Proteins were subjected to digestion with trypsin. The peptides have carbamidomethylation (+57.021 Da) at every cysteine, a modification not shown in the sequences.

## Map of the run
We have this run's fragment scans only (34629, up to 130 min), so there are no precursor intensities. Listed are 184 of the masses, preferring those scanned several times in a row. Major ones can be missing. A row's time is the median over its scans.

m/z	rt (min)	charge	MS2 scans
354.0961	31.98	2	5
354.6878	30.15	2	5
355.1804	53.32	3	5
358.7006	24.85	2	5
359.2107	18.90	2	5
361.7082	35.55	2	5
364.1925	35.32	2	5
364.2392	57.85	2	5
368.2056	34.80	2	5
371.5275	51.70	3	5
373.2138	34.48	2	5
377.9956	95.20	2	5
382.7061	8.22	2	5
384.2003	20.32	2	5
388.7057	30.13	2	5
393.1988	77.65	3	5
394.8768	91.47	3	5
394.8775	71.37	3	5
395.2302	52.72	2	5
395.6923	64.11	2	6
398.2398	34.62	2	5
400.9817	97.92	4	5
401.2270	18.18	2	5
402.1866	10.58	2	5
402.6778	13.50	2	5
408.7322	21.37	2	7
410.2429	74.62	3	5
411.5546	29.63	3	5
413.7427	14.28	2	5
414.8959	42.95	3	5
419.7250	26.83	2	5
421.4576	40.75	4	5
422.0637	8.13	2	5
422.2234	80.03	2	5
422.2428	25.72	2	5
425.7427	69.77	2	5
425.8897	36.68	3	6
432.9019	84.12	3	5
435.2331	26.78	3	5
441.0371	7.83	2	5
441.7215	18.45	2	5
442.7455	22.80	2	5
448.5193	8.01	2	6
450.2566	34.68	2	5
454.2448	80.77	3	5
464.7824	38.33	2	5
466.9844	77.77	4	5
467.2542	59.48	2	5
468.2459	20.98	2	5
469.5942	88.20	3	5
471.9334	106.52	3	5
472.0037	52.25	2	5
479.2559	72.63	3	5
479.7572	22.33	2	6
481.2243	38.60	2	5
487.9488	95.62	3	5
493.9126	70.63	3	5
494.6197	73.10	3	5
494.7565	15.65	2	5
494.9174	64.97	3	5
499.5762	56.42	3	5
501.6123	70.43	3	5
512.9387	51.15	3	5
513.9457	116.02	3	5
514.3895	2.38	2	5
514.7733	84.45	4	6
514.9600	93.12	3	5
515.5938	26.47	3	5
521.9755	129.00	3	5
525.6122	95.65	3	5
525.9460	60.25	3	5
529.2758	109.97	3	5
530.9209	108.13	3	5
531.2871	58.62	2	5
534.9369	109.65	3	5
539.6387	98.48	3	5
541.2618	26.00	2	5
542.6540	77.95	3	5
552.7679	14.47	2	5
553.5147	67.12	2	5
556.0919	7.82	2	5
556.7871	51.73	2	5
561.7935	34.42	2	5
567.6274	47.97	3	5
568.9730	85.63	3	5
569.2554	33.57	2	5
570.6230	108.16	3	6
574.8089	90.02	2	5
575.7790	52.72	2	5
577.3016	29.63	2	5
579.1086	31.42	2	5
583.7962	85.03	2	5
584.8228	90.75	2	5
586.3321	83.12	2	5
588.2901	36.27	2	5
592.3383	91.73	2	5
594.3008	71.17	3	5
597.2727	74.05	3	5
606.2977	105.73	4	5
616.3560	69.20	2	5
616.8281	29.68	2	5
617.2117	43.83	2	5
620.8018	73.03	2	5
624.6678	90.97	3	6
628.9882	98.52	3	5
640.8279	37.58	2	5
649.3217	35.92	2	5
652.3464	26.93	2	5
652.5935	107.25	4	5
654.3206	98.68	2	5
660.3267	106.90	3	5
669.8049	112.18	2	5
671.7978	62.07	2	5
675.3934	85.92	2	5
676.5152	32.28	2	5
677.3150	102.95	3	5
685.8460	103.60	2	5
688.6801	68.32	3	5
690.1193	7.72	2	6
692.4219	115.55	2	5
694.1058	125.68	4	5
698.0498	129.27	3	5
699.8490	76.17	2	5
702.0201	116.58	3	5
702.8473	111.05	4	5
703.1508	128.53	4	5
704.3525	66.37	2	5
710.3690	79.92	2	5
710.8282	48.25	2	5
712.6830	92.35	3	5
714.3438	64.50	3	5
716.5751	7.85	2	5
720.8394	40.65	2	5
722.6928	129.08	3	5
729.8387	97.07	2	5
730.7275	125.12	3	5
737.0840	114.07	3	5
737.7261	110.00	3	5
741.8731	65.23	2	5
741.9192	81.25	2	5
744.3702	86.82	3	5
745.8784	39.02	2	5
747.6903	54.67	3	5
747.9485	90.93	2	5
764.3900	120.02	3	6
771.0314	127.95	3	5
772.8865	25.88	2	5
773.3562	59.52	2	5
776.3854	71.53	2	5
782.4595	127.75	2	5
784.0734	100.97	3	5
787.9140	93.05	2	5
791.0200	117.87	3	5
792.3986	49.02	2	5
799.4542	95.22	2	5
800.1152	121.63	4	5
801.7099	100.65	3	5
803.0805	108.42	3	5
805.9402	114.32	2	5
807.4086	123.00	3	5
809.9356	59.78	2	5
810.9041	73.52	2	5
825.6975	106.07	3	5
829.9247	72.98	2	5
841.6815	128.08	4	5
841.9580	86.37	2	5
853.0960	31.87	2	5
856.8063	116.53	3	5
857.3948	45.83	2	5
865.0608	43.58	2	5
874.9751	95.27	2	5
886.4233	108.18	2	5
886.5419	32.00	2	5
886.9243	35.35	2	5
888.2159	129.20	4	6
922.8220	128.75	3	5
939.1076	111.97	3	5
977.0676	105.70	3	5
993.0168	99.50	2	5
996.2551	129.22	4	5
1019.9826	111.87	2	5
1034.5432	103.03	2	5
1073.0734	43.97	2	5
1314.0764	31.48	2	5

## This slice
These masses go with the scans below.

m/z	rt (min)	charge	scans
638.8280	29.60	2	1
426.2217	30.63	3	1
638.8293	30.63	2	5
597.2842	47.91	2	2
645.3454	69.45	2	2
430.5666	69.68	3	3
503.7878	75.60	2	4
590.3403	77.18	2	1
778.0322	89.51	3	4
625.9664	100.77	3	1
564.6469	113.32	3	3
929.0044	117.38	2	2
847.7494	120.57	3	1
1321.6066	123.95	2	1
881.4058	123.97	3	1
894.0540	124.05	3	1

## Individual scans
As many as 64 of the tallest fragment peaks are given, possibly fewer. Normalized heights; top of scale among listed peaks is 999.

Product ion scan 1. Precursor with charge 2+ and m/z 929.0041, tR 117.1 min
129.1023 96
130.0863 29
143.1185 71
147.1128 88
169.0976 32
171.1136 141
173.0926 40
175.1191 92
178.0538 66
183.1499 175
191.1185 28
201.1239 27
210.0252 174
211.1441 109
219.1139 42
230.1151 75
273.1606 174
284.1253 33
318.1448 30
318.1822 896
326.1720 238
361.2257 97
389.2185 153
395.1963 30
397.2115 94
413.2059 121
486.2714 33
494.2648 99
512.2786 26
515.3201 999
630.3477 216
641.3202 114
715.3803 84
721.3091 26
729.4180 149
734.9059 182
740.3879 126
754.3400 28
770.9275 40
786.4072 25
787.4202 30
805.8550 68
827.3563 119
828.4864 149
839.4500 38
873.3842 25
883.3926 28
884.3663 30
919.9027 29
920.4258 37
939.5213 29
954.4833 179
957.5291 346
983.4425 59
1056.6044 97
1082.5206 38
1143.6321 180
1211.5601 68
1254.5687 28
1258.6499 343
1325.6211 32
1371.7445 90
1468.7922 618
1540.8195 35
Sequence: GLFAPIDSVEVVDPATVK
Posterior probability: 99%
Fragment matches:
129.1023 96 y1-H2O
130.0863 29 y1-NH3
143.1185 71 a2
147.1128 88 y1
169.0976 32 internal AP
171.1136 141 b2
173.0926 40 internal AT
175.1191 92 ?
178.0538 66 ?
183.1499 175 internal PI-CO
191.1185 28 internal FA-CO
201.1239 27 internal TV
210.0252 174 ?
211.1441 109 internal PI
219.1139 42 internal FA
230.1151 75 ?
273.1606 174 ?
284.1253 33 internal DPA
318.1448 30 ?
318.1822 896 b3
326.1720 238 internal PID
361.2257 97 a4
389.2185 153 b4
395.1963 30 ?
397.2115 94 internal APID
413.2059 121 internal PIDS
486.2714 33 b5
494.2648 99 ?
512.2786 26 ?
515.3201 999 y5
630.3477 216 y6
641.3202 114 internal PIDSVE
715.3803 84 ?
721.3091 26 ?
729.4180 149 y7
734.9059 182 y14^2
740.3879 126 ?
754.3400 28 ?
770.9275 40 ?
786.4072 25 ?
787.4202 30 ?
805.8550 68 ?
827.3563 119 ?
828.4864 149 y8
839.4500 38 ?
873.3842 25 ?
883.3926 28 ?
884.3663 30 ?
919.9027 29 ?
920.4258 37 ?
939.5213 29 y9-H2O
954.4833 179 ?
957.5291 346 y9
983.4425 59 ?
1056.6044 97 y10
1082.5206 38 ?
1143.6321 180 y11
1211.5601 68 ?
1254.5687 28 ?
1258.6499 343 y12
1325.6211 32 ?
1371.7445 90 y13
1468.7922 618 y14
1540.8195 35 ?

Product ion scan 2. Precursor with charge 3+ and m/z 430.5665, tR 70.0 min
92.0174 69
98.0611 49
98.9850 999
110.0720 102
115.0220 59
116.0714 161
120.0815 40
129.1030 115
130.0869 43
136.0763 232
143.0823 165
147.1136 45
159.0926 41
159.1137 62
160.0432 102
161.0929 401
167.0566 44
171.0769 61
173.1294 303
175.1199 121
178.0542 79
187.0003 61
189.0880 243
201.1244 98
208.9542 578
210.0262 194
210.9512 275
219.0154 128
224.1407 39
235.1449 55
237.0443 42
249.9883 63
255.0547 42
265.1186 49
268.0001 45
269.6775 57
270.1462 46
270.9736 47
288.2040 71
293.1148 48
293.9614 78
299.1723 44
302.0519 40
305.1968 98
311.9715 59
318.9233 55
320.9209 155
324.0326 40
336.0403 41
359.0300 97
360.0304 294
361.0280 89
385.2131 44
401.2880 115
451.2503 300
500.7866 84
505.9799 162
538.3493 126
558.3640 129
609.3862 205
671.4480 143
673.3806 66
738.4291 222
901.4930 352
Sequence: TSTVYEAHILR
Posterior probability: 99%
Fragment matches:
92.0174 69 ?
98.0611 49 ?
98.9850 999 ?
110.0720 102 imm H
115.0220 59 ?
116.0714 161 ?
120.0815 40 ?
129.1030 115 ?
130.0869 43 ?
136.0763 232 imm Y
143.0823 165 ?
147.1136 45 ?
159.0926 41 ?
159.1137 62 ?
160.0432 102 ?
161.0929 401 a2
167.0566 44 ?
171.0769 61 b2-H2O
173.1294 303 ?
175.1199 121 y1
178.0542 79 ?
187.0003 61 ?
189.0880 243 b2
201.1244 98 ?
208.9542 578 ?
210.0262 194 ?
210.9512 275 ?
219.0154 128 ?
224.1407 39 ?
235.1449 55 ?
237.0443 42 ?
249.9883 63 ?
255.0547 42 ?
265.1186 49 ?
268.0001 45 ?
269.6775 57 y4^2
270.1462 46 ?
270.9736 47 ?
288.2040 71 y2
293.1148 48 ?
293.9614 78 ?
299.1723 44 ?
302.0519 40 ?
305.1968 98 y5^2
311.9715 59 ?
318.9233 55 ?
320.9209 155 ?
324.0326 40 ?
336.0403 41 ?
359.0300 97 ?
360.0304 294 ?
361.0280 89 ?
385.2131 44 ?
401.2880 115 y3
451.2503 300 y7^2
500.7866 84 y8^2
505.9799 162 ?
538.3493 126 y4
558.3640 129 ?
609.3862 205 y5
671.4480 143 ?
673.3806 66 ?
738.4291 222 y6
901.4930 352 y7

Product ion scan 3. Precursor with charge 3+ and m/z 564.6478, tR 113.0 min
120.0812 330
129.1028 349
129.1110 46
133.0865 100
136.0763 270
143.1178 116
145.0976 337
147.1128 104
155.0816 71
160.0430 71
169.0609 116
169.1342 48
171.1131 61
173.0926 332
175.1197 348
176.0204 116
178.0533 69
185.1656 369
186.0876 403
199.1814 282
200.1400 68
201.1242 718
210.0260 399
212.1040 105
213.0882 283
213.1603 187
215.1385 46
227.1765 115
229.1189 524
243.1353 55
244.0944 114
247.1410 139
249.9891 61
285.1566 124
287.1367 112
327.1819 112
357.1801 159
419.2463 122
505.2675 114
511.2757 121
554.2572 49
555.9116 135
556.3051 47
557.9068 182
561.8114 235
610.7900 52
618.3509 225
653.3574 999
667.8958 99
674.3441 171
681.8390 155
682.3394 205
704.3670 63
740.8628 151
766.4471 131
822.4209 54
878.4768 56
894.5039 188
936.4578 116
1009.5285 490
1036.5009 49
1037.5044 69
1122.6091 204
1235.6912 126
Sequence: ATGQVLIDQLPHMLR
Posterior probability: 99%
Fragment matches:
120.0812 330 ?
129.1028 349 ?
129.1110 46 ?
133.0865 100 ?
136.0763 270 ?
143.1178 116 ?
145.0976 337 a2
147.1128 104 ?
155.0816 71 b2-H2O
160.0430 71 ?
169.0609 116 ?
169.1342 48 ?
171.1131 61 ?
173.0926 332 b2
175.1197 348 y1
176.0204 116 ?
178.0533 69 ?
185.1656 369 ?
186.0876 403 ?
199.1814 282 ?
200.1400 68 ?
201.1242 718 ?
210.0260 399 ?
212.1040 105 b3-H2O
213.0882 283 ?
213.1603 187 ?
215.1385 46 ?
227.1765 115 ?
229.1189 524 ?
243.1353 55 ?
244.0944 114 ?
247.1410 139 ?
249.9891 61 ?
285.1566 124 internal GQV
287.1367 112 internal TGQ
327.1819 112 y5^2
357.1801 159 internal IDQ
419.2463 122 y3
505.2675 114 y8^2
511.2757 121 ?
554.2572 49 ?
555.9116 135 ?
556.3051 47 y4
557.9068 182 ?
561.8114 235 y9^2
610.7900 52 ?
618.3509 225 y10^2
653.3574 999 y5
667.8958 99 y11^2
674.3441 171 ?
681.8390 155 ?
682.3394 205 ?
704.3670 63 ?
740.8628 151 ?
766.4471 131 y6
822.4209 54 ?
878.4768 56 ?
894.5039 188 y7
936.4578 116 ?
1009.5285 490 y8
1036.5009 49 ?
1037.5044 69 ?
1122.6091 204 y9
1235.6912 126 y10

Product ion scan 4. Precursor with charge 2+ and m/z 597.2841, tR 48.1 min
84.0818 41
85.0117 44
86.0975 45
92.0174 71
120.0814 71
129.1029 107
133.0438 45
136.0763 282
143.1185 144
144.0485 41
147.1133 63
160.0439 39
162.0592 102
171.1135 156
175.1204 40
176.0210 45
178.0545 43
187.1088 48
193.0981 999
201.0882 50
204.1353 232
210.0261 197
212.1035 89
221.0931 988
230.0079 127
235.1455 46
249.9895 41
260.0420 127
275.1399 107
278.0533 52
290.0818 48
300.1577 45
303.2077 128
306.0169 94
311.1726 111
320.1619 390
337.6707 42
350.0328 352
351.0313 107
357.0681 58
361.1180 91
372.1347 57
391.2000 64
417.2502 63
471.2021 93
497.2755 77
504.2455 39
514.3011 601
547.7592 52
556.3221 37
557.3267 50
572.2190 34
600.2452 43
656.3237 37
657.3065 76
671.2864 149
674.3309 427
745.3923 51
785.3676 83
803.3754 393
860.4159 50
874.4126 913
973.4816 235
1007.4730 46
Sequence: GYVAECPNVGK
Posterior probability: 99%
Fragment matches:
84.0818 41 imm K-NH3
85.0117 44 ?
86.0975 45 ?
92.0174 71 ?
120.0814 71 ?
129.1029 107 y1-H2O
133.0438 45 imm C(cam)
136.0763 282 imm Y
143.1185 144 internal VA-CO
144.0485 41 ?
147.1133 63 y1
160.0439 39 ?
162.0592 102 ?
171.1135 156 internal VA
175.1204 40 ?
176.0210 45 ?
178.0545 43 ?
187.1088 48 y2-NH3
193.0981 999 a2
201.0882 50 internal AE
204.1353 232 y2
210.0261 197 ?
212.1035 89 internal PN
221.0931 988 b2
230.0079 127 ?
235.1455 46 ?
249.9895 41 ?
260.0420 127 ?
275.1399 107 ?
278.0533 52 ?
290.0818 48 internal EC
300.1577 45 internal VAE
303.2077 128 y3
306.0169 94 ?
311.1726 111 internal PNV
320.1619 390 b3
337.6707 42 y6^2
350.0328 352 ?
351.0313 107 ?
357.0681 58 ?
361.1180 91 internal AEC
372.1347 57 internal CPN
391.2000 64 b4
417.2502 63 y4
471.2021 93 internal CPNV
497.2755 77 y5-NH3
504.2455 39 ?
514.3011 601 y5
547.7592 52 ?
556.3221 37 ?
557.3267 50 ?
572.2190 34 ?
600.2452 43 ?
656.3237 37 ?
657.3065 76 y6-NH3
671.2864 149 ?
674.3309 427 y6
745.3923 51 ?
785.3676 83 y7-H2O
803.3754 393 y7
860.4159 50 ?
874.4126 913 y8
973.4816 235 y9
1007.4730 46 ?

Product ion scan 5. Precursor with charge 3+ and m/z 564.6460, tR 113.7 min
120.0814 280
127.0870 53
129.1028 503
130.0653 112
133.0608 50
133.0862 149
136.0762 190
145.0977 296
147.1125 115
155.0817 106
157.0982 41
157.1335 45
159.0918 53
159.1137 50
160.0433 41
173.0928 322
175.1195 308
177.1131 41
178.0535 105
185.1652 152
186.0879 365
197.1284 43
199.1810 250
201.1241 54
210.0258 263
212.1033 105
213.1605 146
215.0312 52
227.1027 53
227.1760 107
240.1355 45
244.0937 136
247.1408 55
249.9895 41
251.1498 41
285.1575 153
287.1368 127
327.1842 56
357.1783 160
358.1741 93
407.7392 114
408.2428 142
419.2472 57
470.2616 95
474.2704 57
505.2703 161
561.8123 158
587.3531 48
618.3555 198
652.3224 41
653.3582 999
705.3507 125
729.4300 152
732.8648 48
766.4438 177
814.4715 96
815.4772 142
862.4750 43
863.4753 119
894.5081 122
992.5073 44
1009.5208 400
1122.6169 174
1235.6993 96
Same precursor as scan 3. Shared peaks include scan 3's y6, y7, y8, y8^2, y9, y9^2, y10 and y10^2.
Sequence: ATGQVLIDQLPHMLR
Posterior probability: 99%
Fragment matches:
120.0814 280 ?
127.0870 53 ?
129.1028 503 ?
130.0653 112 ?
133.0608 50 ?
133.0862 149 ?
136.0762 190 ?
145.0977 296 a2
147.1125 115 ?
155.0817 106 b2-H2O
157.0982 41 ?
157.1335 45 ?
159.0918 53 ?
159.1137 50 ?
160.0433 41 ?
173.0928 322 b2
175.1195 308 y1
177.1131 41 ?
178.0535 105 ?
185.1652 152 internal VL-CO
186.0879 365 internal GQ
197.1284 43 ?
199.1810 250 internal LI-CO
201.1241 54 ?
210.0258 263 ?
212.1033 105 b3-H2O
213.1605 146 internal VL
215.0312 52 ?
227.1027 53 ?
227.1760 107 internal LI
240.1355 45 ?
244.0937 136 internal DQ
247.1408 55 ?
249.9895 41 ?
251.1498 41 ?
285.1575 153 internal GQV
287.1368 127 internal TGQ
327.1842 56 y5^2
357.1783 160 internal IDQ
358.1741 93 b4
407.7392 114 ?
408.2428 142 ?
419.2472 57 y3
470.2616 95 internal LIDQ
474.2704 57 ?
505.2703 161 y8^2
561.8123 158 y9^2
587.3531 48 ?
618.3555 198 y10^2
652.3224 41 ?
653.3582 999 y5
705.3507 125 ?
729.4300 152 ?
732.8648 48 ?
766.4438 177 y6
814.4715 96 ?
815.4772 142 ?
862.4750 43 ?
863.4753 119 ?
894.5081 122 y7
992.5073 44 y8-NH3
1009.5208 400 y8
1122.6169 174 y9
1235.6993 96 y10

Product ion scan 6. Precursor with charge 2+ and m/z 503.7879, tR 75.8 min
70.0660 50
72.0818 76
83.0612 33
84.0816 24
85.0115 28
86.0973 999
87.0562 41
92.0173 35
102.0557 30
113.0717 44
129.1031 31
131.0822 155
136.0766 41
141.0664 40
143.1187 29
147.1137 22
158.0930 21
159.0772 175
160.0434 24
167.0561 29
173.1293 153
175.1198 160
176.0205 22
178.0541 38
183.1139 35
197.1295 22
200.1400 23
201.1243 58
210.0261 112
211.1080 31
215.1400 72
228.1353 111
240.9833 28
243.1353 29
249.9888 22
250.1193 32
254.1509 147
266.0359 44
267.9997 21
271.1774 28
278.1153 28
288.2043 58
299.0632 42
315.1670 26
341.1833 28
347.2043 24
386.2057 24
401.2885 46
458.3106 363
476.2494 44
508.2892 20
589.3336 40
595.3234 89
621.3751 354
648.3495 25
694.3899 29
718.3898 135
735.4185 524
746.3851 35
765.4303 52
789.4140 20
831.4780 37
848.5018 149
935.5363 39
Sequence: ASLNYGLLR
Posterior probability: 99%
Fragment matches:
70.0660 50 ?
72.0818 76 ?
83.0612 33 ?
84.0816 24 ?
85.0115 28 ?
86.0973 999 imm L/I
87.0562 41 imm N
92.0173 35 ?
102.0557 30 ?
113.0717 44 ?
129.1031 31 ?
131.0822 155 a2
136.0766 41 imm Y
141.0664 40 b2-H2O
143.1187 29 ?
147.1137 22 ?
158.0930 21 y1-NH3
159.0772 175 b2
160.0434 24 ?
167.0561 29 ?
173.1293 153 internal SL-CO
175.1198 160 y1
176.0205 22 ?
178.0541 38 ?
183.1139 35 internal SL-H2O
197.1295 22 ?
200.1400 23 internal LN-CO
201.1243 58 internal SL
210.0261 112 ?
211.1080 31 ?
215.1400 72 ?
228.1353 111 internal LN
240.9833 28 ?
243.1353 29 ?
249.9888 22 ?
250.1193 32 internal NY-CO
254.1509 147 b3-H2O
266.0359 44 ?
267.9997 21 ?
271.1774 28 y2-NH3
278.1153 28 internal NY
288.2043 58 y2
299.0632 42 ?
315.1670 26 internal SLN
341.1833 28 ?
347.2043 24 ?
386.2057 24 b4
401.2885 46 y3
458.3106 363 y4
476.2494 44 ?
508.2892 20 ?
589.3336 40 ?
595.3234 89 ?
621.3751 354 y5
648.3495 25 ?
694.3899 29 ?
718.3898 135 y6-NH3
735.4185 524 y6
746.3851 35 ?
765.4303 52 ?
789.4140 20 ?
831.4780 37 y7-NH3
848.5018 149 y7
935.5363 39 y8

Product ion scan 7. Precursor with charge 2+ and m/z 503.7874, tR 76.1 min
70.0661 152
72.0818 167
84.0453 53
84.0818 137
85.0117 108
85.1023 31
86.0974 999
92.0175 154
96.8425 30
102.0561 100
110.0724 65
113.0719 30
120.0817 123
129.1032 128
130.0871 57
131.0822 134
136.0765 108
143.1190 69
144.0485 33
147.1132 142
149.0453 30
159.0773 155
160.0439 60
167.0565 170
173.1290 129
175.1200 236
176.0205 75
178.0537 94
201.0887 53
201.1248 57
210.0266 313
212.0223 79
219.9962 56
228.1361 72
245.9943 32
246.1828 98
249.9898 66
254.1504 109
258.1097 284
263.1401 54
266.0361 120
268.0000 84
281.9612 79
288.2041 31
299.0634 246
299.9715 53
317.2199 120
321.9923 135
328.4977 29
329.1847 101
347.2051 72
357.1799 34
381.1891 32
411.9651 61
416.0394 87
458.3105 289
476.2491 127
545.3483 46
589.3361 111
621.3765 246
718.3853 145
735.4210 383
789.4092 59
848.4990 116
Same precursor as scan 6 and at about the same time. Recurring here: scan 6's b2, y1, y2, y4, y5, y6 and y7.
Sequence: ASLNYGLLR
Posterior probability: 99%
Fragment matches:
70.0661 152 ?
72.0818 167 ?
84.0453 53 ?
84.0818 137 ?
85.0117 108 ?
85.1023 31 ?
86.0974 999 imm L/I
92.0175 154 ?
96.8425 30 ?
102.0561 100 ?
110.0724 65 ?
113.0719 30 ?
120.0817 123 ?
129.1032 128 ?
130.0871 57 ?
131.0822 134 a2
136.0765 108 imm Y
143.1190 69 ?
144.0485 33 ?
147.1132 142 ?
149.0453 30 ?
159.0773 155 b2
160.0439 60 ?
167.0565 170 ?
173.1290 129 ?
175.1200 236 y1
176.0205 75 ?
178.0537 94 ?
201.0887 53 ?
201.1248 57 ?
210.0266 313 ?
212.0223 79 ?
219.9962 56 ?
228.1361 72 ?
245.9943 32 ?
246.1828 98 ?
249.9898 66 ?
254.1504 109 b3-H2O
258.1097 284 ?
263.1401 54 ?
266.0361 120 ?
268.0000 84 ?
281.9612 79 ?
288.2041 31 y2
299.0634 246 ?
299.9715 53 ?
317.2199 120 ?
321.9923 135 ?
328.4977 29 ?
329.1847 101 ?
347.2051 72 ?
357.1799 34 ?
381.1891 32 ?
411.9651 61 ?
416.0394 87 ?
458.3105 289 y4
476.2491 127 ?
545.3483 46 ?
589.3361 111 ?
621.3765 246 y5
718.3853 145 y6-NH3
735.4210 383 y6
789.4092 59 ?
848.4990 116 y7

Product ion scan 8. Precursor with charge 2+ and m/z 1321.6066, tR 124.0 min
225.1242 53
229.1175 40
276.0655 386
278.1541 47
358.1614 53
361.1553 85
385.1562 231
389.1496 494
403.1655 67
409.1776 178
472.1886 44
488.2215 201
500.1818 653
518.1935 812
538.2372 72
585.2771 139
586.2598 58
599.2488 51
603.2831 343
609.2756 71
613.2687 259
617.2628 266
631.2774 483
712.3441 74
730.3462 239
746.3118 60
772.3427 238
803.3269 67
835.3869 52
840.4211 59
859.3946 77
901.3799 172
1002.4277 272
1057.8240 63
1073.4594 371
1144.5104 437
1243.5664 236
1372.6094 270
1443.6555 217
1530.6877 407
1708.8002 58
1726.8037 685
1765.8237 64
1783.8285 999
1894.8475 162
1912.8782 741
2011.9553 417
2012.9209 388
Sequence: EICDIVEGPVSAEVAATEYAEMMK
Posterior probability: 99%
Fragment matches:
225.1242 53 b2-H2O
229.1175 40 internal DI
276.0655 386 internal CD
278.1541 47 y2
358.1614 53 ?
361.1553 85 ?
385.1562 231 b3-H2O
389.1496 494 internal ICD
403.1655 67 b3
409.1776 178 ?
472.1886 44 ?
488.2215 201 internal CDIV
500.1818 653 b4-H2O
518.1935 812 b4
538.2372 72 y4
585.2771 139 ?
586.2598 58 ?
599.2488 51 ?
603.2831 343 a5
609.2756 71 y5
613.2687 259 b5-H2O
617.2628 266 ?
631.2774 483 b5
712.3441 74 b6-H2O
730.3462 239 b6
746.3118 60 ?
772.3427 238 y6
803.3269 67 ?
835.3869 52 ?
840.4211 59 ?
859.3946 77 b7
901.3799 172 y7
1002.4277 272 y8
1057.8240 63 ?
1073.4594 371 y9
1144.5104 437 y10
1243.5664 236 y11
1372.6094 270 y12
1443.6555 217 y13
1530.6877 407 y14
1708.8002 58 y16-H2O
1726.8037 685 y16
1765.8237 64 y17-H2O
1783.8285 999 y17
1894.8475 162 y18-H2O
1912.8782 741 y18
2011.9553 417 y19
2012.9209 388 ?

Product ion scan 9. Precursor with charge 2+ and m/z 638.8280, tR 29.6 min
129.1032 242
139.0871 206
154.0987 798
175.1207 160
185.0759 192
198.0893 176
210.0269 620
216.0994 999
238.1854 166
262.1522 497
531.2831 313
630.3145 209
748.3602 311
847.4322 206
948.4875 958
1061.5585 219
Sequence: NTLTVDKNESR
Posterior probability: 99%
Fragment matches:
129.1032 242 ?
139.0871 206 ?
154.0987 798 ?
175.1207 160 y1
185.0759 192 ?
198.0893 176 b2-H2O
210.0269 620 ?
216.0994 999 b2
238.1854 166 ?
262.1522 497 y2
531.2831 313 y9^2
630.3145 209 precursor-NH3^2
748.3602 311 y6
847.4322 206 y7
948.4875 958 y8
1061.5585 219 y9

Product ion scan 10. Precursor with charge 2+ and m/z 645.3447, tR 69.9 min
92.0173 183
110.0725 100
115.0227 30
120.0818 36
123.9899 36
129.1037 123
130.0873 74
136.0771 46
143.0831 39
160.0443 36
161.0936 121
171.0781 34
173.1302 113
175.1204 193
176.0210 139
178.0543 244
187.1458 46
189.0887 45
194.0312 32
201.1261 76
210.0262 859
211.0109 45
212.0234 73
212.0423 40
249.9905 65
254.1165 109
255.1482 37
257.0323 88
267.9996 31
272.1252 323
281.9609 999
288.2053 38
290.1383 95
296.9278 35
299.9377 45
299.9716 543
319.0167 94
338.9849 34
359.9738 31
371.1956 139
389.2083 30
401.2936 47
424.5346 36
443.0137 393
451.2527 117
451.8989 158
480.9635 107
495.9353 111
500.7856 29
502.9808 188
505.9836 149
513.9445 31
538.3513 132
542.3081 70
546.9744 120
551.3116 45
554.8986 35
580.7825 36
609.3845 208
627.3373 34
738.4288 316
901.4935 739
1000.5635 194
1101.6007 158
The same neutral mass as scan 2, at another charge and at about the same time. The peaks in common include scan 2's y2, y3, y4, y5, y6, y7, y7^2 and y8^2.
Sequence: TSTVYEAHILR
Posterior probability: 99%
Fragment matches:
92.0173 183 ?
110.0725 100 imm H
115.0227 30 ?
120.0818 36 ?
123.9899 36 ?
129.1037 123 ?
130.0873 74 ?
136.0771 46 imm Y
143.0831 39 ?
160.0443 36 ?
161.0936 121 a2
171.0781 34 b2-H2O
173.1302 113 ?
175.1204 193 y1
176.0210 139 ?
178.0543 244 ?
187.1458 46 ?
189.0887 45 b2
194.0312 32 ?
201.1261 76 ?
210.0262 859 ?
211.0109 45 ?
212.0234 73 ?
212.0423 40 ?
249.9905 65 ?
254.1165 109 ?
255.1482 37 ?
257.0323 88 ?
267.9996 31 ?
272.1252 323 b3-H2O
281.9609 999 ?
288.2053 38 y2
290.1383 95 b3
296.9278 35 ?
299.9377 45 ?
299.9716 543 ?
319.0167 94 ?
338.9849 34 ?
359.9738 31 ?
371.1956 139 b4-H2O
389.2083 30 b4
401.2936 47 y3
424.5346 36 ?
443.0137 393 ?
451.2527 117 y7^2
451.8989 158 ?
480.9635 107 ?
495.9353 111 ?
500.7856 29 y8^2
502.9808 188 ?
505.9836 149 ?
513.9445 31 ?
538.3513 132 y4
542.3081 70 y9-H2O^2
546.9744 120 ?
551.3116 45 y9^2
554.8986 35 ?
580.7825 36 ?
609.3845 208 y5
627.3373 34 ?
738.4288 316 y6
901.4935 739 y7
1000.5635 194 y8
1101.6007 158 y9

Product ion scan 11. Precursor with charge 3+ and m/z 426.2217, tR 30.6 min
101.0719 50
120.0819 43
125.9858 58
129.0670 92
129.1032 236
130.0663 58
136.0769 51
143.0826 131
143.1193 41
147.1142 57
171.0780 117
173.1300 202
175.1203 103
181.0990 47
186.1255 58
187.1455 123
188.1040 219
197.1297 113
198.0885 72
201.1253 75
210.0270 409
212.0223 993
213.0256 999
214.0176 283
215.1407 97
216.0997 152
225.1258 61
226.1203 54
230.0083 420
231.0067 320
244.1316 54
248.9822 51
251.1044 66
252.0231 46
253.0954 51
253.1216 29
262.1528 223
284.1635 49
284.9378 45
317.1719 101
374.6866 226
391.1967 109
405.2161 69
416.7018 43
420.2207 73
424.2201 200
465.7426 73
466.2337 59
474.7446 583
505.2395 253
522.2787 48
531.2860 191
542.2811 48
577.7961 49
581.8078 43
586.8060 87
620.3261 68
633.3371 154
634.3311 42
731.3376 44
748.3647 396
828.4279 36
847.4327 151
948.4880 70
The same neutral mass as scan 9, at another charge. Shared peaks include that scan's b2, y1, y2, y6, y7, y8 and y9^2.
Sequence: NTLTVDKNESR
Posterior probability: 99%
Fragment matches:
101.0719 50 ?
120.0819 43 ?
125.9858 58 ?
129.0670 92 ?
129.1032 236 ?
130.0663 58 ?
136.0769 51 ?
143.0826 131 ?
143.1193 41 ?
147.1142 57 ?
171.0780 117 ?
173.1300 202 ?
175.1203 103 y1
181.0990 47 ?
186.1255 58 ?
187.1455 123 ?
188.1040 219 a2
197.1297 113 ?
198.0885 72 b2-H2O
201.1253 75 ?
210.0270 409 ?
212.0223 993 ?
213.0256 999 ?
214.0176 283 ?
215.1407 97 ?
216.0997 152 b2
225.1258 61 ?
226.1203 54 ?
230.0083 420 ?
231.0067 320 ?
244.1316 54 ?
248.9822 51 ?
251.1044 66 ?
252.0231 46 ?
253.0954 51 ?
253.1216 29 y4^2
262.1528 223 y2
284.1635 49 ?
284.9378 45 ?
317.1719 101 y5^2
374.6866 226 y6^2
391.1967 109 y3
405.2161 69 ?
416.7018 43 ?
420.2207 73 precursor-H2O^3
424.2201 200 y7^2
465.7426 73 y8-H2O^2
466.2337 59 y8-NH3^2
474.7446 583 y8^2
505.2395 253 y4
522.2787 48 y9-H2O^2
531.2860 191 y9^2
542.2811 48 ?
577.7961 49 ?
581.8078 43 y10^2
586.8060 87 ?
620.3261 68 ?
633.3371 154 y5
634.3311 42 ?
731.3376 44 y6-NH3
748.3647 396 y6
828.4279 36 ?
847.4327 151 y7
948.4880 70 y8

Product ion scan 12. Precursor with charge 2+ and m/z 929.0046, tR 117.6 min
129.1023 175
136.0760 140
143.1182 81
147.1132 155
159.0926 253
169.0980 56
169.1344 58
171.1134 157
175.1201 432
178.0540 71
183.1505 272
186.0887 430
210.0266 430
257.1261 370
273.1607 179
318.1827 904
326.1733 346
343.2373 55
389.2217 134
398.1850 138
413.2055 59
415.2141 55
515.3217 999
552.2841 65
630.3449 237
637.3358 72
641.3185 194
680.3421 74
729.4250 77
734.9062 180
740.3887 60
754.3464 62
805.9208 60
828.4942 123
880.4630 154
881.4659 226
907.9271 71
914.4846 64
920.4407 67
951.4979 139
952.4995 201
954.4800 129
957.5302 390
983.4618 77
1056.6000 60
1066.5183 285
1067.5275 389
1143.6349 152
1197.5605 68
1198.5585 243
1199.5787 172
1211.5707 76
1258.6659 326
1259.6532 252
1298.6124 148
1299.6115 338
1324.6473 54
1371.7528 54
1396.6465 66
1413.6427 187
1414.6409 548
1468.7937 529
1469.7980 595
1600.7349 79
The same precursor as scan 1. The peaks in common include that scan's y8, y9, y10, y11, y12, y13, y14 and y14^2.
Sequence: GLFAPIDSVEVVDPATVK
Posterior probability: 99%
Fragment matches:
129.1023 175 y1-H2O
136.0760 140 ?
143.1182 81 a2
147.1132 155 y1
159.0926 253 ?
169.0980 56 ?
169.1344 58 ?
171.1134 157 b2
175.1201 432 ?
178.0540 71 ?
183.1505 272 ?
186.0887 430 ?
210.0266 430 ?
257.1261 370 ?
273.1607 179 ?
318.1827 904 b3
326.1733 346 internal PID
343.2373 55 ?
389.2217 134 b4
398.1850 138 ?
413.2055 59 internal PIDS
415.2141 55 ?
515.3217 999 y5
552.2841 65 ?
630.3449 237 y6
637.3358 72 ?
641.3185 194 internal PIDSVE
680.3421 74 ?
729.4250 77 y7
734.9062 180 y14^2
740.3887 60 ?
754.3464 62 ?
805.9208 60 ?
828.4942 123 y8
880.4630 154 ?
881.4659 226 ?
907.9271 71 ?
914.4846 64 ?
920.4407 67 ?
951.4979 139 ?
952.4995 201 ?
954.4800 129 ?
957.5302 390 y9
983.4618 77 ?
1056.6000 60 y10
1066.5183 285 ?
1067.5275 389 ?
1143.6349 152 y11
1197.5605 68 ?
1198.5585 243 ?
1199.5787 172 ?
1211.5707 76 ?
1258.6659 326 y12
1259.6532 252 ?
1298.6124 148 ?
1299.6115 338 ?
1324.6473 54 ?
1371.7528 54 y13
1396.6465 66 ?
1413.6427 187 ?
1414.6409 548 ?
1468.7937 529 y14
1469.7980 595 y14 13C
1600.7349 79 ?

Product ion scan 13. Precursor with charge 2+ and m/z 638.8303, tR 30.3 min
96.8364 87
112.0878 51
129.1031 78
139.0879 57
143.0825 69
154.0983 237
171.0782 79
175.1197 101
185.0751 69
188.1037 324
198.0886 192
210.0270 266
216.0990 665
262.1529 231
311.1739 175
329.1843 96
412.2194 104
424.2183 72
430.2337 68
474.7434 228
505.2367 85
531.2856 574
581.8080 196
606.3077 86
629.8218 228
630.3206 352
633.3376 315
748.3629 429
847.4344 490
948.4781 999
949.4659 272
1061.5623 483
Same neutral mass as scan 11, in a different charge state and at about the same time. Shared peaks include scan 11's y5, y6, y7, y7^2, y8, y8^2, y9^2 and y10^2.
Sequence: NTLTVDKNESR
Posterior probability: 99%
Fragment matches:
96.8364 87 ?
112.0878 51 imm R-NH3
129.1031 78 ?
139.0879 57 ?
143.0825 69 ?
154.0983 237 ?
171.0782 79 ?
175.1197 101 y1
185.0751 69 ?
188.1037 324 a2
198.0886 192 b2-H2O
210.0270 266 ?
216.0990 665 b2
262.1529 231 y2
311.1739 175 b3-H2O
329.1843 96 b3
412.2194 104 b4-H2O
424.2183 72 y7^2
430.2337 68 b4
474.7434 228 y8^2
505.2367 85 y4
531.2856 574 y9^2
581.8080 196 y10^2
606.3077 86 ?
629.8218 228 precursor-H2O^2
630.3206 352 precursor-NH3^2
633.3376 315 y5
748.3629 429 y6
847.4344 490 y7
948.4781 999 y8
949.4659 272 ?
1061.5623 483 y9

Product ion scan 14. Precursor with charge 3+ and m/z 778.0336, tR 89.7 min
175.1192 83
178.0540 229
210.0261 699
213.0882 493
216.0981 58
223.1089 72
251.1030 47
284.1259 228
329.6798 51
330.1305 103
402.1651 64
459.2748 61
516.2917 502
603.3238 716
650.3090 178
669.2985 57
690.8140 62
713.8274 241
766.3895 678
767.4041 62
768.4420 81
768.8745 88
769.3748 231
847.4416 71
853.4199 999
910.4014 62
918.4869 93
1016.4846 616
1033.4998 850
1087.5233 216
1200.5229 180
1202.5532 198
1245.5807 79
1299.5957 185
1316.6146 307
Sequence: KLENFSQADPDAYSYSGGLNR
Posterior probability: 99%
Fragment matches:
175.1192 83 y1
178.0540 229 ?
210.0261 699 ?
213.0882 493 internal DP
216.0981 58 internal SQ
223.1089 72 internal YS-CO
251.1030 47 internal YS
284.1259 228 internal ADP
329.6798 51 ?
330.1305 103 ?
402.1651 64 internal SQAD
459.2748 61 y4
516.2917 502 y5
603.3238 716 y6
650.3090 178 y12^2
669.2985 57 ?
690.8140 62 ?
713.8274 241 ?
766.3895 678 y7
767.4041 62 ?
768.4420 81 ?
768.8745 88 ?
769.3748 231 ?
847.4416 71 b7
853.4199 999 y8
910.4014 62 ?
918.4869 93 ?
1016.4846 616 y9
1033.4998 850 b9
1087.5233 216 y10
1200.5229 180 ?
1202.5532 198 y11
1245.5807 79 b11
1299.5957 185 y12
1316.6146 307 b12

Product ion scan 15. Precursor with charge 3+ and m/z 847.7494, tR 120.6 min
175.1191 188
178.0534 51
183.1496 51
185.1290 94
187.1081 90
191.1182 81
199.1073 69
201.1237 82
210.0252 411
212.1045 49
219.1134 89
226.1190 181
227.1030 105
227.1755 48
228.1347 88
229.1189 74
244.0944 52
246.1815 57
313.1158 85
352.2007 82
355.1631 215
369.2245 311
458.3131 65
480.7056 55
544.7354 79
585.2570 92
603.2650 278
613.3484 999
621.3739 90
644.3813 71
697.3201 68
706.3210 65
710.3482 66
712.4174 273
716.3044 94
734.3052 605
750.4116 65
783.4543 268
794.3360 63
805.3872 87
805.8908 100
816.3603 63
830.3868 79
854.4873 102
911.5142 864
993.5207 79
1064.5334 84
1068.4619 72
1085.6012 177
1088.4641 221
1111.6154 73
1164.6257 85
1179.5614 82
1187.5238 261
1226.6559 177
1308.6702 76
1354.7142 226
Sequence: TPMMAAMPQEVQDSLGAAVPFPPR
Posterior probability: 99%
Fragment matches:
175.1191 188 y1
178.0534 51 ?
183.1496 51 ?
185.1290 94 ?
187.1081 90 ?
191.1182 81 ?
199.1073 69 b2
201.1237 82 internal SL
210.0252 411 ?
212.1045 49 ?
219.1134 89 ?
226.1190 181 internal PQ
227.1030 105 ?
227.1755 48 ?
228.1347 88 internal VQ
229.1189 74 internal EV
244.0944 52 internal QD
246.1815 57 ?
313.1158 85 ?
352.2007 82 y3-NH3
355.1631 215 internal PQE
369.2245 311 y3
458.3131 65 ?
480.7056 55 ?
544.7354 79 ?
585.2570 92 b6-H2O
603.2650 278 b6
613.3484 999 y5
621.3739 90 ?
644.3813 71 ?
697.3201 68 internal PQEVQD
706.3210 65 ?
710.3482 66 ?
712.4174 273 y6
716.3044 94 b7-H2O
734.3052 605 b7
750.4116 65 ?
783.4543 268 y7
794.3360 63 ?
805.3872 87 ?
805.8908 100 ?
816.3603 63 ?
830.3868 79 ?
854.4873 102 y8
911.5142 864 y9
993.5207 79 ?
1064.5334 84 ?
1068.4619 72 ?
1085.6012 177 ?
1088.4641 221 b10
1111.6154 73 y11
1164.6257 85 ?
1179.5614 82 ?
1187.5238 261 b11
1226.6559 177 y12
1308.6702 76 ?
1354.7142 226 y13

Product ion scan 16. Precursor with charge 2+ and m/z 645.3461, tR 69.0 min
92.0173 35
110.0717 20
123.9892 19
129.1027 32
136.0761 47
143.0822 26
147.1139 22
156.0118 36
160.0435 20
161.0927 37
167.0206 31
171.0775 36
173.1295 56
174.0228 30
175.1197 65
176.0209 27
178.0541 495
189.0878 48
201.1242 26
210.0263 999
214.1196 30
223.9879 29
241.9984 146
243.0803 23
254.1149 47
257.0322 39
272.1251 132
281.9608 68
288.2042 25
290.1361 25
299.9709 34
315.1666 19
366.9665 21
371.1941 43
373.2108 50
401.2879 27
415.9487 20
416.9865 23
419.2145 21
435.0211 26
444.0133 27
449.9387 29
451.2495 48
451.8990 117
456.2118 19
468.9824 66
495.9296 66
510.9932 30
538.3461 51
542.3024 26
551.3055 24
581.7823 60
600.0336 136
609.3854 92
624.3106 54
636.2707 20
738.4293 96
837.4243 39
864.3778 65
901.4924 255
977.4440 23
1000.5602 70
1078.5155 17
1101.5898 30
Same neutral mass as scan 2, in a different charge state. Recurring here: scan 2's y1, y2, y3, y4, y5, y6, y7 and y7^2.
Sequence: TSTVYEAHILR
Posterior probability: 99%
Fragment matches:
92.0173 35 ?
110.0717 20 imm H
123.9892 19 ?
129.1027 32 ?
136.0761 47 imm Y
143.0822 26 ?
147.1139 22 ?
156.0118 36 ?
160.0435 20 ?
161.0927 37 a2
167.0206 31 ?
171.0775 36 b2-H2O
173.1295 56 ?
174.0228 30 ?
175.1197 65 y1
176.0209 27 ?
178.0541 495 ?
189.0878 48 b2
201.1242 26 ?
210.0263 999 ?
214.1196 30 ?
223.9879 29 ?
241.9984 146 ?
243.0803 23 ?
254.1149 47 ?
257.0322 39 ?
272.1251 132 b3-H2O
281.9608 68 ?
288.2042 25 y2
290.1361 25 b3
299.9709 34 ?
315.1666 19 ?
366.9665 21 ?
371.1941 43 b4-H2O
373.2108 50 ?
401.2879 27 y3
415.9487 20 ?
416.9865 23 ?
419.2145 21 ?
435.0211 26 ?
444.0133 27 ?
449.9387 29 ?
451.2495 48 y7^2
451.8990 117 ?
456.2118 19 ?
468.9824 66 ?
495.9296 66 ?
510.9932 30 ?
538.3461 51 y4
542.3024 26 y9-H2O^2
551.3055 24 y9^2
581.7823 60 ?
600.0336 136 ?
609.3854 92 y5
624.3106 54 ?
636.2707 20 ?
738.4293 96 y6
837.4243 39 ?
864.3778 65 ?
901.4924 255 y7
977.4440 23 ?
1000.5602 70 y8
1078.5155 17 ?
1101.5898 30 ?

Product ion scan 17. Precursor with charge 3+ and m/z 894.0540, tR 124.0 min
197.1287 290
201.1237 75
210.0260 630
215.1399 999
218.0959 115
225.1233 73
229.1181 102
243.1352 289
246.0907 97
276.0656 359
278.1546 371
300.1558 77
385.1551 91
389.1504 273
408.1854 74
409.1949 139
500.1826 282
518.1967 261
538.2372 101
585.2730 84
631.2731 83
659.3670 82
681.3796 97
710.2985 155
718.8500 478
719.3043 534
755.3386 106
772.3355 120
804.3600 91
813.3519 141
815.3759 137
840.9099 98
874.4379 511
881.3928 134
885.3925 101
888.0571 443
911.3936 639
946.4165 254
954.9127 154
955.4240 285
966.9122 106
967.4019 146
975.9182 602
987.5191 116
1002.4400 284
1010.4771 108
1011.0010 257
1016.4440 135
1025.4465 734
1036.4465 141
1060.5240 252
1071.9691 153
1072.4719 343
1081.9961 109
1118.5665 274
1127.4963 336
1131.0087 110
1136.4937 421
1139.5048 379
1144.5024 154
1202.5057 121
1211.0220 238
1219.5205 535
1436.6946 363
Against scan 8, this peptide measures about 37.94 Da heavier. Recurring here: scan 8's b4, b5, y2, y4, y6, y8 and y10.
Sequence: EICDIVEGPVSAEVAATEYAEMMK and a calcium ion in place of two protons (+37.947 Da), position not fixed by the fragments
Posterior probability: 90%
Fragment matches:
197.1287 290 internal PV
201.1237 75 internal DI-CO
210.0260 630 ?
215.1399 999 a2
218.0959 115 ?
225.1233 73 b2-H2O
229.1181 102 internal DI
243.1352 289 b2
246.0907 97 ?
276.0656 359 internal CD
278.1546 371 y2
300.1558 77 ?
385.1551 91 b3-H2O
389.1504 273 internal ICD
408.1854 74 ?
409.1949 139 y3
500.1826 282 b4-H2O
518.1967 261 b4
538.2372 101 y4
585.2730 84 ?
631.2731 83 b5
659.3670 82 ?
681.3796 97 ?
710.2985 155 ?
718.8500 478 ?
719.3043 534 ?
755.3386 106 ?
772.3355 120 y6
804.3600 91 ?
813.3519 141 y22^3
815.3759 137 ?
840.9099 98 ?
874.4379 511 ?
881.3928 134 ?
885.3925 101 ?
888.0571 443 precursor-H2O^3
911.3936 639 y17^2
946.4165 254 ?
954.9127 154 ?
955.4240 285 ?
966.9122 106 y18-H2O^2
967.4019 146 y18-NH3^2
975.9182 602 y18^2
987.5191 116 ?
1002.4400 284 y8
1010.4771 108 ?
1011.0010 257 ?
1016.4440 135 y19-H2O^2
1025.4465 734 y19^2
1036.4465 141 ?
1060.5240 252 ?
1071.9691 153 ?
1072.4719 343 ?
1081.9961 109 y20^2
1118.5665 274 ?
1127.4963 336 y10-NH3
1131.0087 110 y21-NH3^2
1136.4937 421 ?
1139.5048 379 y21^2
1144.5024 154 y10
1202.5057 121 ?
1211.0220 238 y22-NH3^2
1219.5205 535 y22^2
1436.6946 363 ?

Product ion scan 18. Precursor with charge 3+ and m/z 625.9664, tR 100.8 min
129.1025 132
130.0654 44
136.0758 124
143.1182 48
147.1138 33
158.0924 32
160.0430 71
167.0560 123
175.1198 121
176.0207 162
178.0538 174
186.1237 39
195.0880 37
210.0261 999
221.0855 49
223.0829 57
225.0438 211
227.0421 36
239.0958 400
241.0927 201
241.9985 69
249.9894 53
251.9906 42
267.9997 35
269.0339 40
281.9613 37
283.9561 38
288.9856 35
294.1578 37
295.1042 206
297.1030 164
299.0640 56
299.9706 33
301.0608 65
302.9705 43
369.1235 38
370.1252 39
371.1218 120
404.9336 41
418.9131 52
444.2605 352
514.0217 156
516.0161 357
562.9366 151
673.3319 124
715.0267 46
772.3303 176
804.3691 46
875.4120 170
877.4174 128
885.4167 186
Sequence: GHVDSFEIIAMNDPTAR as its M+3 isotope
Posterior probability: 90%
Fragment matches:
129.1025 132 ?
130.0654 44 ?
136.0758 124 ?
143.1182 48 ?
147.1138 33 ?
158.0924 32 y1-NH3
160.0430 71 ?
167.0560 123 ?
175.1198 121 y1
176.0207 162 ?
178.0538 174 ?
186.1237 39 ?
195.0880 37 b2
210.0261 999 ?
221.0855 49 ?
223.0829 57 ?
225.0438 211 ?
227.0421 36 ?
239.0958 400 ?
241.0927 201 ?
241.9985 69 ?
249.9894 53 ?
251.9906 42 ?
267.9997 35 ?
269.0339 40 ?
281.9613 37 ?
283.9561 38 ?
288.9856 35 ?
294.1578 37 b3
295.1042 206 ?
297.1030 164 ?
299.0640 56 ?
299.9706 33 ?
301.0608 65 ?
302.9705 43 ?
369.1235 38 ?
370.1252 39 ?
371.1218 120 ?
404.9336 41 ?
418.9131 52 ?
444.2605 352 y4
514.0217 156 ?
516.0161 357 ?
562.9366 151 ?
673.3319 124 y6
715.0267 46 ?
772.3303 176 b7
804.3691 46 y7
875.4120 170 y8
877.4174 128 ?
885.4167 186 b8

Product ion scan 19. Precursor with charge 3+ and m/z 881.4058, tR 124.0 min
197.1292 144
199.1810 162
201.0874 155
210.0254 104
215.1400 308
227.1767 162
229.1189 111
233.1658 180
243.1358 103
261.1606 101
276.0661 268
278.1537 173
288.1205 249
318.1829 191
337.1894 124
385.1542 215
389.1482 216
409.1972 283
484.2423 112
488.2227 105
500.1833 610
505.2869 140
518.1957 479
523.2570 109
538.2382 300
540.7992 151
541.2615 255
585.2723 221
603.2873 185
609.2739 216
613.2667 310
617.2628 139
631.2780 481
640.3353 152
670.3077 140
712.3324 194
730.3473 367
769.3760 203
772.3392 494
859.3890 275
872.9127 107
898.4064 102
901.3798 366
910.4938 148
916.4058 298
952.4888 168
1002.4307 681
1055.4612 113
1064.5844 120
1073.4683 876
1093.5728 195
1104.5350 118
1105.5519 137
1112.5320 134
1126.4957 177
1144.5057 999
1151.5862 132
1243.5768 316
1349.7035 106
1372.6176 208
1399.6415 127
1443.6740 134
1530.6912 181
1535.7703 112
The same neutral mass as scan 8, at another charge and at about the same time. Recurring here: scan 8's y6, y7, y8, y9, y10, y11, y12 and y14.
Sequence: EICDIVEGPVSAEVAATEYAEMMK
Posterior probability: 99%
Fragment matches:
197.1292 144 internal PV
199.1810 162 ?
201.0874 155 internal AE
210.0254 104 ?
215.1400 308 a2
227.1767 162 ?
229.1189 111 internal DI
233.1658 180 ?
243.1358 103 b2
261.1606 101 ?
276.0661 268 internal CD
278.1537 173 y2
288.1205 249 internal SAE
318.1829 191 ?
337.1894 124 ?
385.1542 215 b3-H2O
389.1482 216 internal ICD
409.1972 283 y3
484.2423 112 internal PVSAE
488.2227 105 internal CDIV
500.1833 610 b4-H2O
505.2869 140 ?
518.1957 479 b4
523.2570 109 ?
538.2382 300 y4
540.7992 151 ?
541.2615 255 ?
585.2723 221 ?
603.2873 185 a5
609.2739 216 y5
613.2667 310 b5-H2O
617.2628 139 ?
631.2780 481 b5
640.3353 152 ?
670.3077 140 ?
712.3324 194 b6-H2O
730.3473 367 b6
769.3760 203 ?
772.3392 494 y6
859.3890 275 b7
872.9127 107 ?
898.4064 102 b8-H2O
901.3798 366 y7
910.4938 148 ?
916.4058 298 b8
952.4888 168 ?
1002.4307 681 y8
1055.4612 113 y9-H2O
1064.5844 120 ?
1073.4683 876 y9
1093.5728 195 ?
1104.5350 118 ?
1105.5519 137 ?
1112.5320 134 b10
1126.4957 177 y10-H2O
1144.5057 999 y10
1151.5862 132 ?
1243.5768 316 y11
1349.7035 106 ?
1372.6176 208 y12
1399.6415 127 b13
1443.6740 134 ?
1530.6912 181 y14
1535.7703 112 ?

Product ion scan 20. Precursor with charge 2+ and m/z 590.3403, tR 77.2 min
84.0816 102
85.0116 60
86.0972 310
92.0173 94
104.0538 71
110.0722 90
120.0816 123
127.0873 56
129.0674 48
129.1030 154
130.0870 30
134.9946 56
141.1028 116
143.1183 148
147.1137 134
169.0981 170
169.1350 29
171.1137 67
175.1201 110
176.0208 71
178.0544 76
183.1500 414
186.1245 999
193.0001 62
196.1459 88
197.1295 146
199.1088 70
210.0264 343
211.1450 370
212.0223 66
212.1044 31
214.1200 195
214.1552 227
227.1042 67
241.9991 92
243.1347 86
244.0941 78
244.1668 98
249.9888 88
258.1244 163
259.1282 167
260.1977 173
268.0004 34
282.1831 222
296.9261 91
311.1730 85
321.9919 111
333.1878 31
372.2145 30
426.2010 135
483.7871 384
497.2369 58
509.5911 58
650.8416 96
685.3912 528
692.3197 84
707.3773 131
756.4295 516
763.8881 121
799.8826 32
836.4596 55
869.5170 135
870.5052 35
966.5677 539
Sequence: NVPLAPNVDLK
Posterior probability: 99%
Fragment matches:
84.0816 102 imm K-NH3
85.0116 60 ?
86.0972 310 imm L/I
92.0173 94 ?
104.0538 71 ?
110.0722 90 ?
120.0816 123 ?
127.0873 56 ?
129.0674 48 ?
129.1030 154 y1-H2O
130.0870 30 y1-NH3
134.9946 56 ?
141.1028 116 internal AP-CO
143.1183 148 ?
147.1137 134 y1
169.0981 170 internal AP
169.1350 29 internal VP-CO
171.1137 67 ?
175.1201 110 ?
176.0208 71 ?
178.0544 76 ?
183.1500 414 internal PL-CO
186.1245 999 a2
193.0001 62 ?
196.1459 88 ?
197.1295 146 internal VP
199.1088 70 ?
210.0264 343 ?
211.1450 370 internal PL
212.0223 66 ?
212.1044 31 internal PN
214.1200 195 b2
214.1552 227 ?
227.1042 67 ?
241.9991 92 ?
243.1347 86 ?
244.0941 78 ?
244.1668 98 ?
249.9888 88 ?
258.1244 163 ?
259.1282 167 ?
260.1977 173 y2
268.0004 34 ?
282.1831 222 internal PLA
296.9261 91 ?
311.1730 85 b3
321.9919 111 ?
333.1878 31 ?
372.2145 30 ?
426.2010 135 internal PNVD
483.7871 384 y9^2
497.2369 58 ?
509.5911 58 ?
650.8416 96 ?
685.3912 528 y6
692.3197 84 ?
707.3773 131 ?
756.4295 516 y7
763.8881 121 ?
799.8826 32 ?
836.4596 55 ?
869.5170 135 y8
870.5052 35 ?
966.5677 539 y9

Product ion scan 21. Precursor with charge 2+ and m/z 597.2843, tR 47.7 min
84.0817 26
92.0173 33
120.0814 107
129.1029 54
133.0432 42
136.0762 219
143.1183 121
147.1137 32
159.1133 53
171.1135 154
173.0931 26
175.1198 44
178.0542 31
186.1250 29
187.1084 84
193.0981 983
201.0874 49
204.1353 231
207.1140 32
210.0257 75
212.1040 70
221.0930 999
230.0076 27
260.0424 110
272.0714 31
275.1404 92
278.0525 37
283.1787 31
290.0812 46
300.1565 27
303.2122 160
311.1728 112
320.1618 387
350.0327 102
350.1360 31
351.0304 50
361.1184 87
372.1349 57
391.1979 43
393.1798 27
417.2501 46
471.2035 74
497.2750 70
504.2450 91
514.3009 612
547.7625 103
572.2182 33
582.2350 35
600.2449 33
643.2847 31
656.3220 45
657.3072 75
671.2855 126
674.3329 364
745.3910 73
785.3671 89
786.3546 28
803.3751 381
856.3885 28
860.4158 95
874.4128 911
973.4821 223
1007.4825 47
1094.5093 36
The same precursor as scan 4 and at about the same time. Shared peaks include that scan's y1, y2, y4, y5, y6, y7, y8 and y9.
Sequence: GYVAECPNVGK
Posterior probability: 99%
Fragment matches:
84.0817 26 imm K-NH3
92.0173 33 ?
120.0814 107 ?
129.1029 54 y1-H2O
133.0432 42 imm C(cam)
136.0762 219 imm Y
143.1183 121 internal VA-CO
147.1137 32 y1
159.1133 53 ?
171.1135 154 internal VA
173.0931 26 internal AE-CO
175.1198 44 ?
178.0542 31 ?
186.1250 29 y2-H2O
187.1084 84 y2-NH3
193.0981 983 a2
201.0874 49 internal AE
204.1353 231 y2
207.1140 32 ?
210.0257 75 ?
212.1040 70 internal PN
221.0930 999 b2
230.0076 27 ?
260.0424 110 ?
272.0714 31 internal EC-H2O
275.1404 92 ?
278.0525 37 ?
283.1787 31 ?
290.0812 46 internal EC
300.1565 27 internal VAE
303.2122 160 ?
311.1728 112 internal PNV
320.1618 387 b3
350.0327 102 ?
350.1360 31 ?
351.0304 50 ?
361.1184 87 internal AEC
372.1349 57 internal CPN
391.1979 43 b4
393.1798 27 ?
417.2501 46 y4
471.2035 74 internal CPNV
497.2750 70 y5-NH3
504.2450 91 ?
514.3009 612 y5
547.7625 103 ?
572.2182 33 ?
582.2350 35 ?
600.2449 33 ?
643.2847 31 ?
656.3220 45 ?
657.3072 75 y6-NH3
671.2855 126 ?
674.3329 364 y6
745.3910 73 ?
785.3671 89 y7-H2O
786.3546 28 y7-NH3
803.3751 381 y7
856.3885 28 ?
860.4158 95 ?
874.4128 911 y8
973.4821 223 y9
1007.4825 47 ?
1094.5093 36 ?
Looks chimeric with: VSFDTEPDKR/2 at m/z 597.29, with y1 175.1198, y6 745.3910, y7 860.4158, y8 1007.4825, y9 1094.5093

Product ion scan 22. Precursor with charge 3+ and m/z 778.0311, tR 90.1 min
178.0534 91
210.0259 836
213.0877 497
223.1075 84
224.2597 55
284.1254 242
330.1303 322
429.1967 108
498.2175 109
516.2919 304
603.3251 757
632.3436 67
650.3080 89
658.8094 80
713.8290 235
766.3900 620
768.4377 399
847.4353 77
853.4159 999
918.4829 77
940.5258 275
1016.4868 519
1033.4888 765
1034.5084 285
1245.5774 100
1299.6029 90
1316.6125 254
The same precursor as scan 14 and at about the same time. The peaks in common include scan 14's b12, y5, y6, y7, y8, y9, y12 and y12^2.
Sequence: KLENFSQADPDAYSYSGGLNR
Posterior probability: 99%
Fragment matches:
178.0534 91 ?
210.0259 836 ?
213.0877 497 internal DP
223.1075 84 ?
224.2597 55 ?
284.1254 242 internal ADP
330.1303 322 ?
429.1967 108 ?
498.2175 109 ?
516.2919 304 y5
603.3251 757 y6
632.3436 67 b5
650.3080 89 y12^2
658.8094 80 b12^2
713.8290 235 ?
766.3900 620 y7
768.4377 399 ?
847.4353 77 b7
853.4159 999 y8
918.4829 77 b8
940.5258 275 ?
1016.4868 519 y9
1033.4888 765 b9
1034.5084 285 ?
1245.5774 100 b11
1299.6029 90 y12
1316.6125 254 b12

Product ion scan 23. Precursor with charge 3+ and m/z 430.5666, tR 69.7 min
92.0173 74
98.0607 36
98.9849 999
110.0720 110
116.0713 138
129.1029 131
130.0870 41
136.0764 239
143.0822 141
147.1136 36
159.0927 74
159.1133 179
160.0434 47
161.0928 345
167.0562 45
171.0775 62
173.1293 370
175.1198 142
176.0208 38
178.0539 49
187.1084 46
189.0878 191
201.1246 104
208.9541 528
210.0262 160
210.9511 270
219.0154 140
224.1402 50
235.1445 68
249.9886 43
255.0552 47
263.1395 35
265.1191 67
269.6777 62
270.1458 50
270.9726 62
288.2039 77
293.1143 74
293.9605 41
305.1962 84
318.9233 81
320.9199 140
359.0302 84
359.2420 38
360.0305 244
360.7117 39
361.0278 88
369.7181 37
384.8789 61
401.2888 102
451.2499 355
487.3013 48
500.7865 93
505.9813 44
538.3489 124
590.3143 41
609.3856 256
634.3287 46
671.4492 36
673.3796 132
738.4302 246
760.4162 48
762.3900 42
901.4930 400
Same precursor as scan 2 and at about the same time. The peaks in common include that scan's y4, y4^2, y5, y5^2, y6, y7, y7^2 and y8^2.
Sequence: TSTVYEAHILR
Posterior probability: 99%
Fragment matches:
92.0173 74 ?
98.0607 36 ?
98.9849 999 ?
110.0720 110 imm H
116.0713 138 ?
129.1029 131 ?
130.0870 41 ?
136.0764 239 imm Y
143.0822 141 ?
147.1136 36 ?
159.0927 74 ?
159.1133 179 ?
160.0434 47 ?
161.0928 345 a2
167.0562 45 ?
171.0775 62 b2-H2O
173.1293 370 ?
175.1198 142 y1
176.0208 38 ?
178.0539 49 ?
187.1084 46 ?
189.0878 191 b2
201.1246 104 ?
208.9541 528 ?
210.0262 160 ?
210.9511 270 ?
219.0154 140 ?
224.1402 50 ?
235.1445 68 ?
249.9886 43 ?
255.0552 47 ?
263.1395 35 ?
265.1191 67 ?
269.6777 62 y4^2
270.1458 50 ?
270.9726 62 ?
288.2039 77 y2
293.1143 74 ?
293.9605 41 ?
305.1962 84 y5^2
318.9233 81 ?
320.9199 140 ?
359.0302 84 ?
359.2420 38 ?
360.0305 244 ?
360.7117 39 y6-H2O^2
361.0278 88 ?
369.7181 37 y6^2
384.8789 61 ?
401.2888 102 y3
451.2499 355 y7^2
487.3013 48 ?
500.7865 93 y8^2
505.9813 44 ?
538.3489 124 y4
590.3143 41 ?
609.3856 256 y5
634.3287 46 ?
671.4492 36 ?
673.3796 132 ?
738.4302 246 y6
760.4162 48 ?
762.3900 42 ?
901.4930 400 y7

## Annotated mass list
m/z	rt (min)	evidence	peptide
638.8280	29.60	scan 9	NTLTVDKNESR
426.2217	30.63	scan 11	NTLTVDKNESR
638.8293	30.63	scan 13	NTLTVDKNESR
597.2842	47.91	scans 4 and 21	GYVAECPNVGK
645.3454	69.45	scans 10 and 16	TSTVYEAHILR
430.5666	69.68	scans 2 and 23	TSTVYEAHILR
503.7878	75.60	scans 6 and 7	ASLNYGLLR
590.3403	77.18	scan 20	NVPLAPNVDLK
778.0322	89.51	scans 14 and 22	KLENFSQADPDAYSYSGGLNR
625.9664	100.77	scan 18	GHVDSFEIIAMNDPTAR as its M+3 isotope
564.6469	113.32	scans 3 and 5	ATGQVLIDQLPHMLR
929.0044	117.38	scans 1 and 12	GLFAPIDSVEVVDPATVK
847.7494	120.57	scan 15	TPMMAAMPQEVQDSLGAAVPFPPR
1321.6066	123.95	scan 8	EICDIVEGPVSAEVAATEYAEMMK
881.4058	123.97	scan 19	EICDIVEGPVSAEVAATEYAEMMK
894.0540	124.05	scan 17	EICDIVEGPVSAEVAATEYAEMMK plus a calcium ion in place of two protons (+37.947 Da), site not determined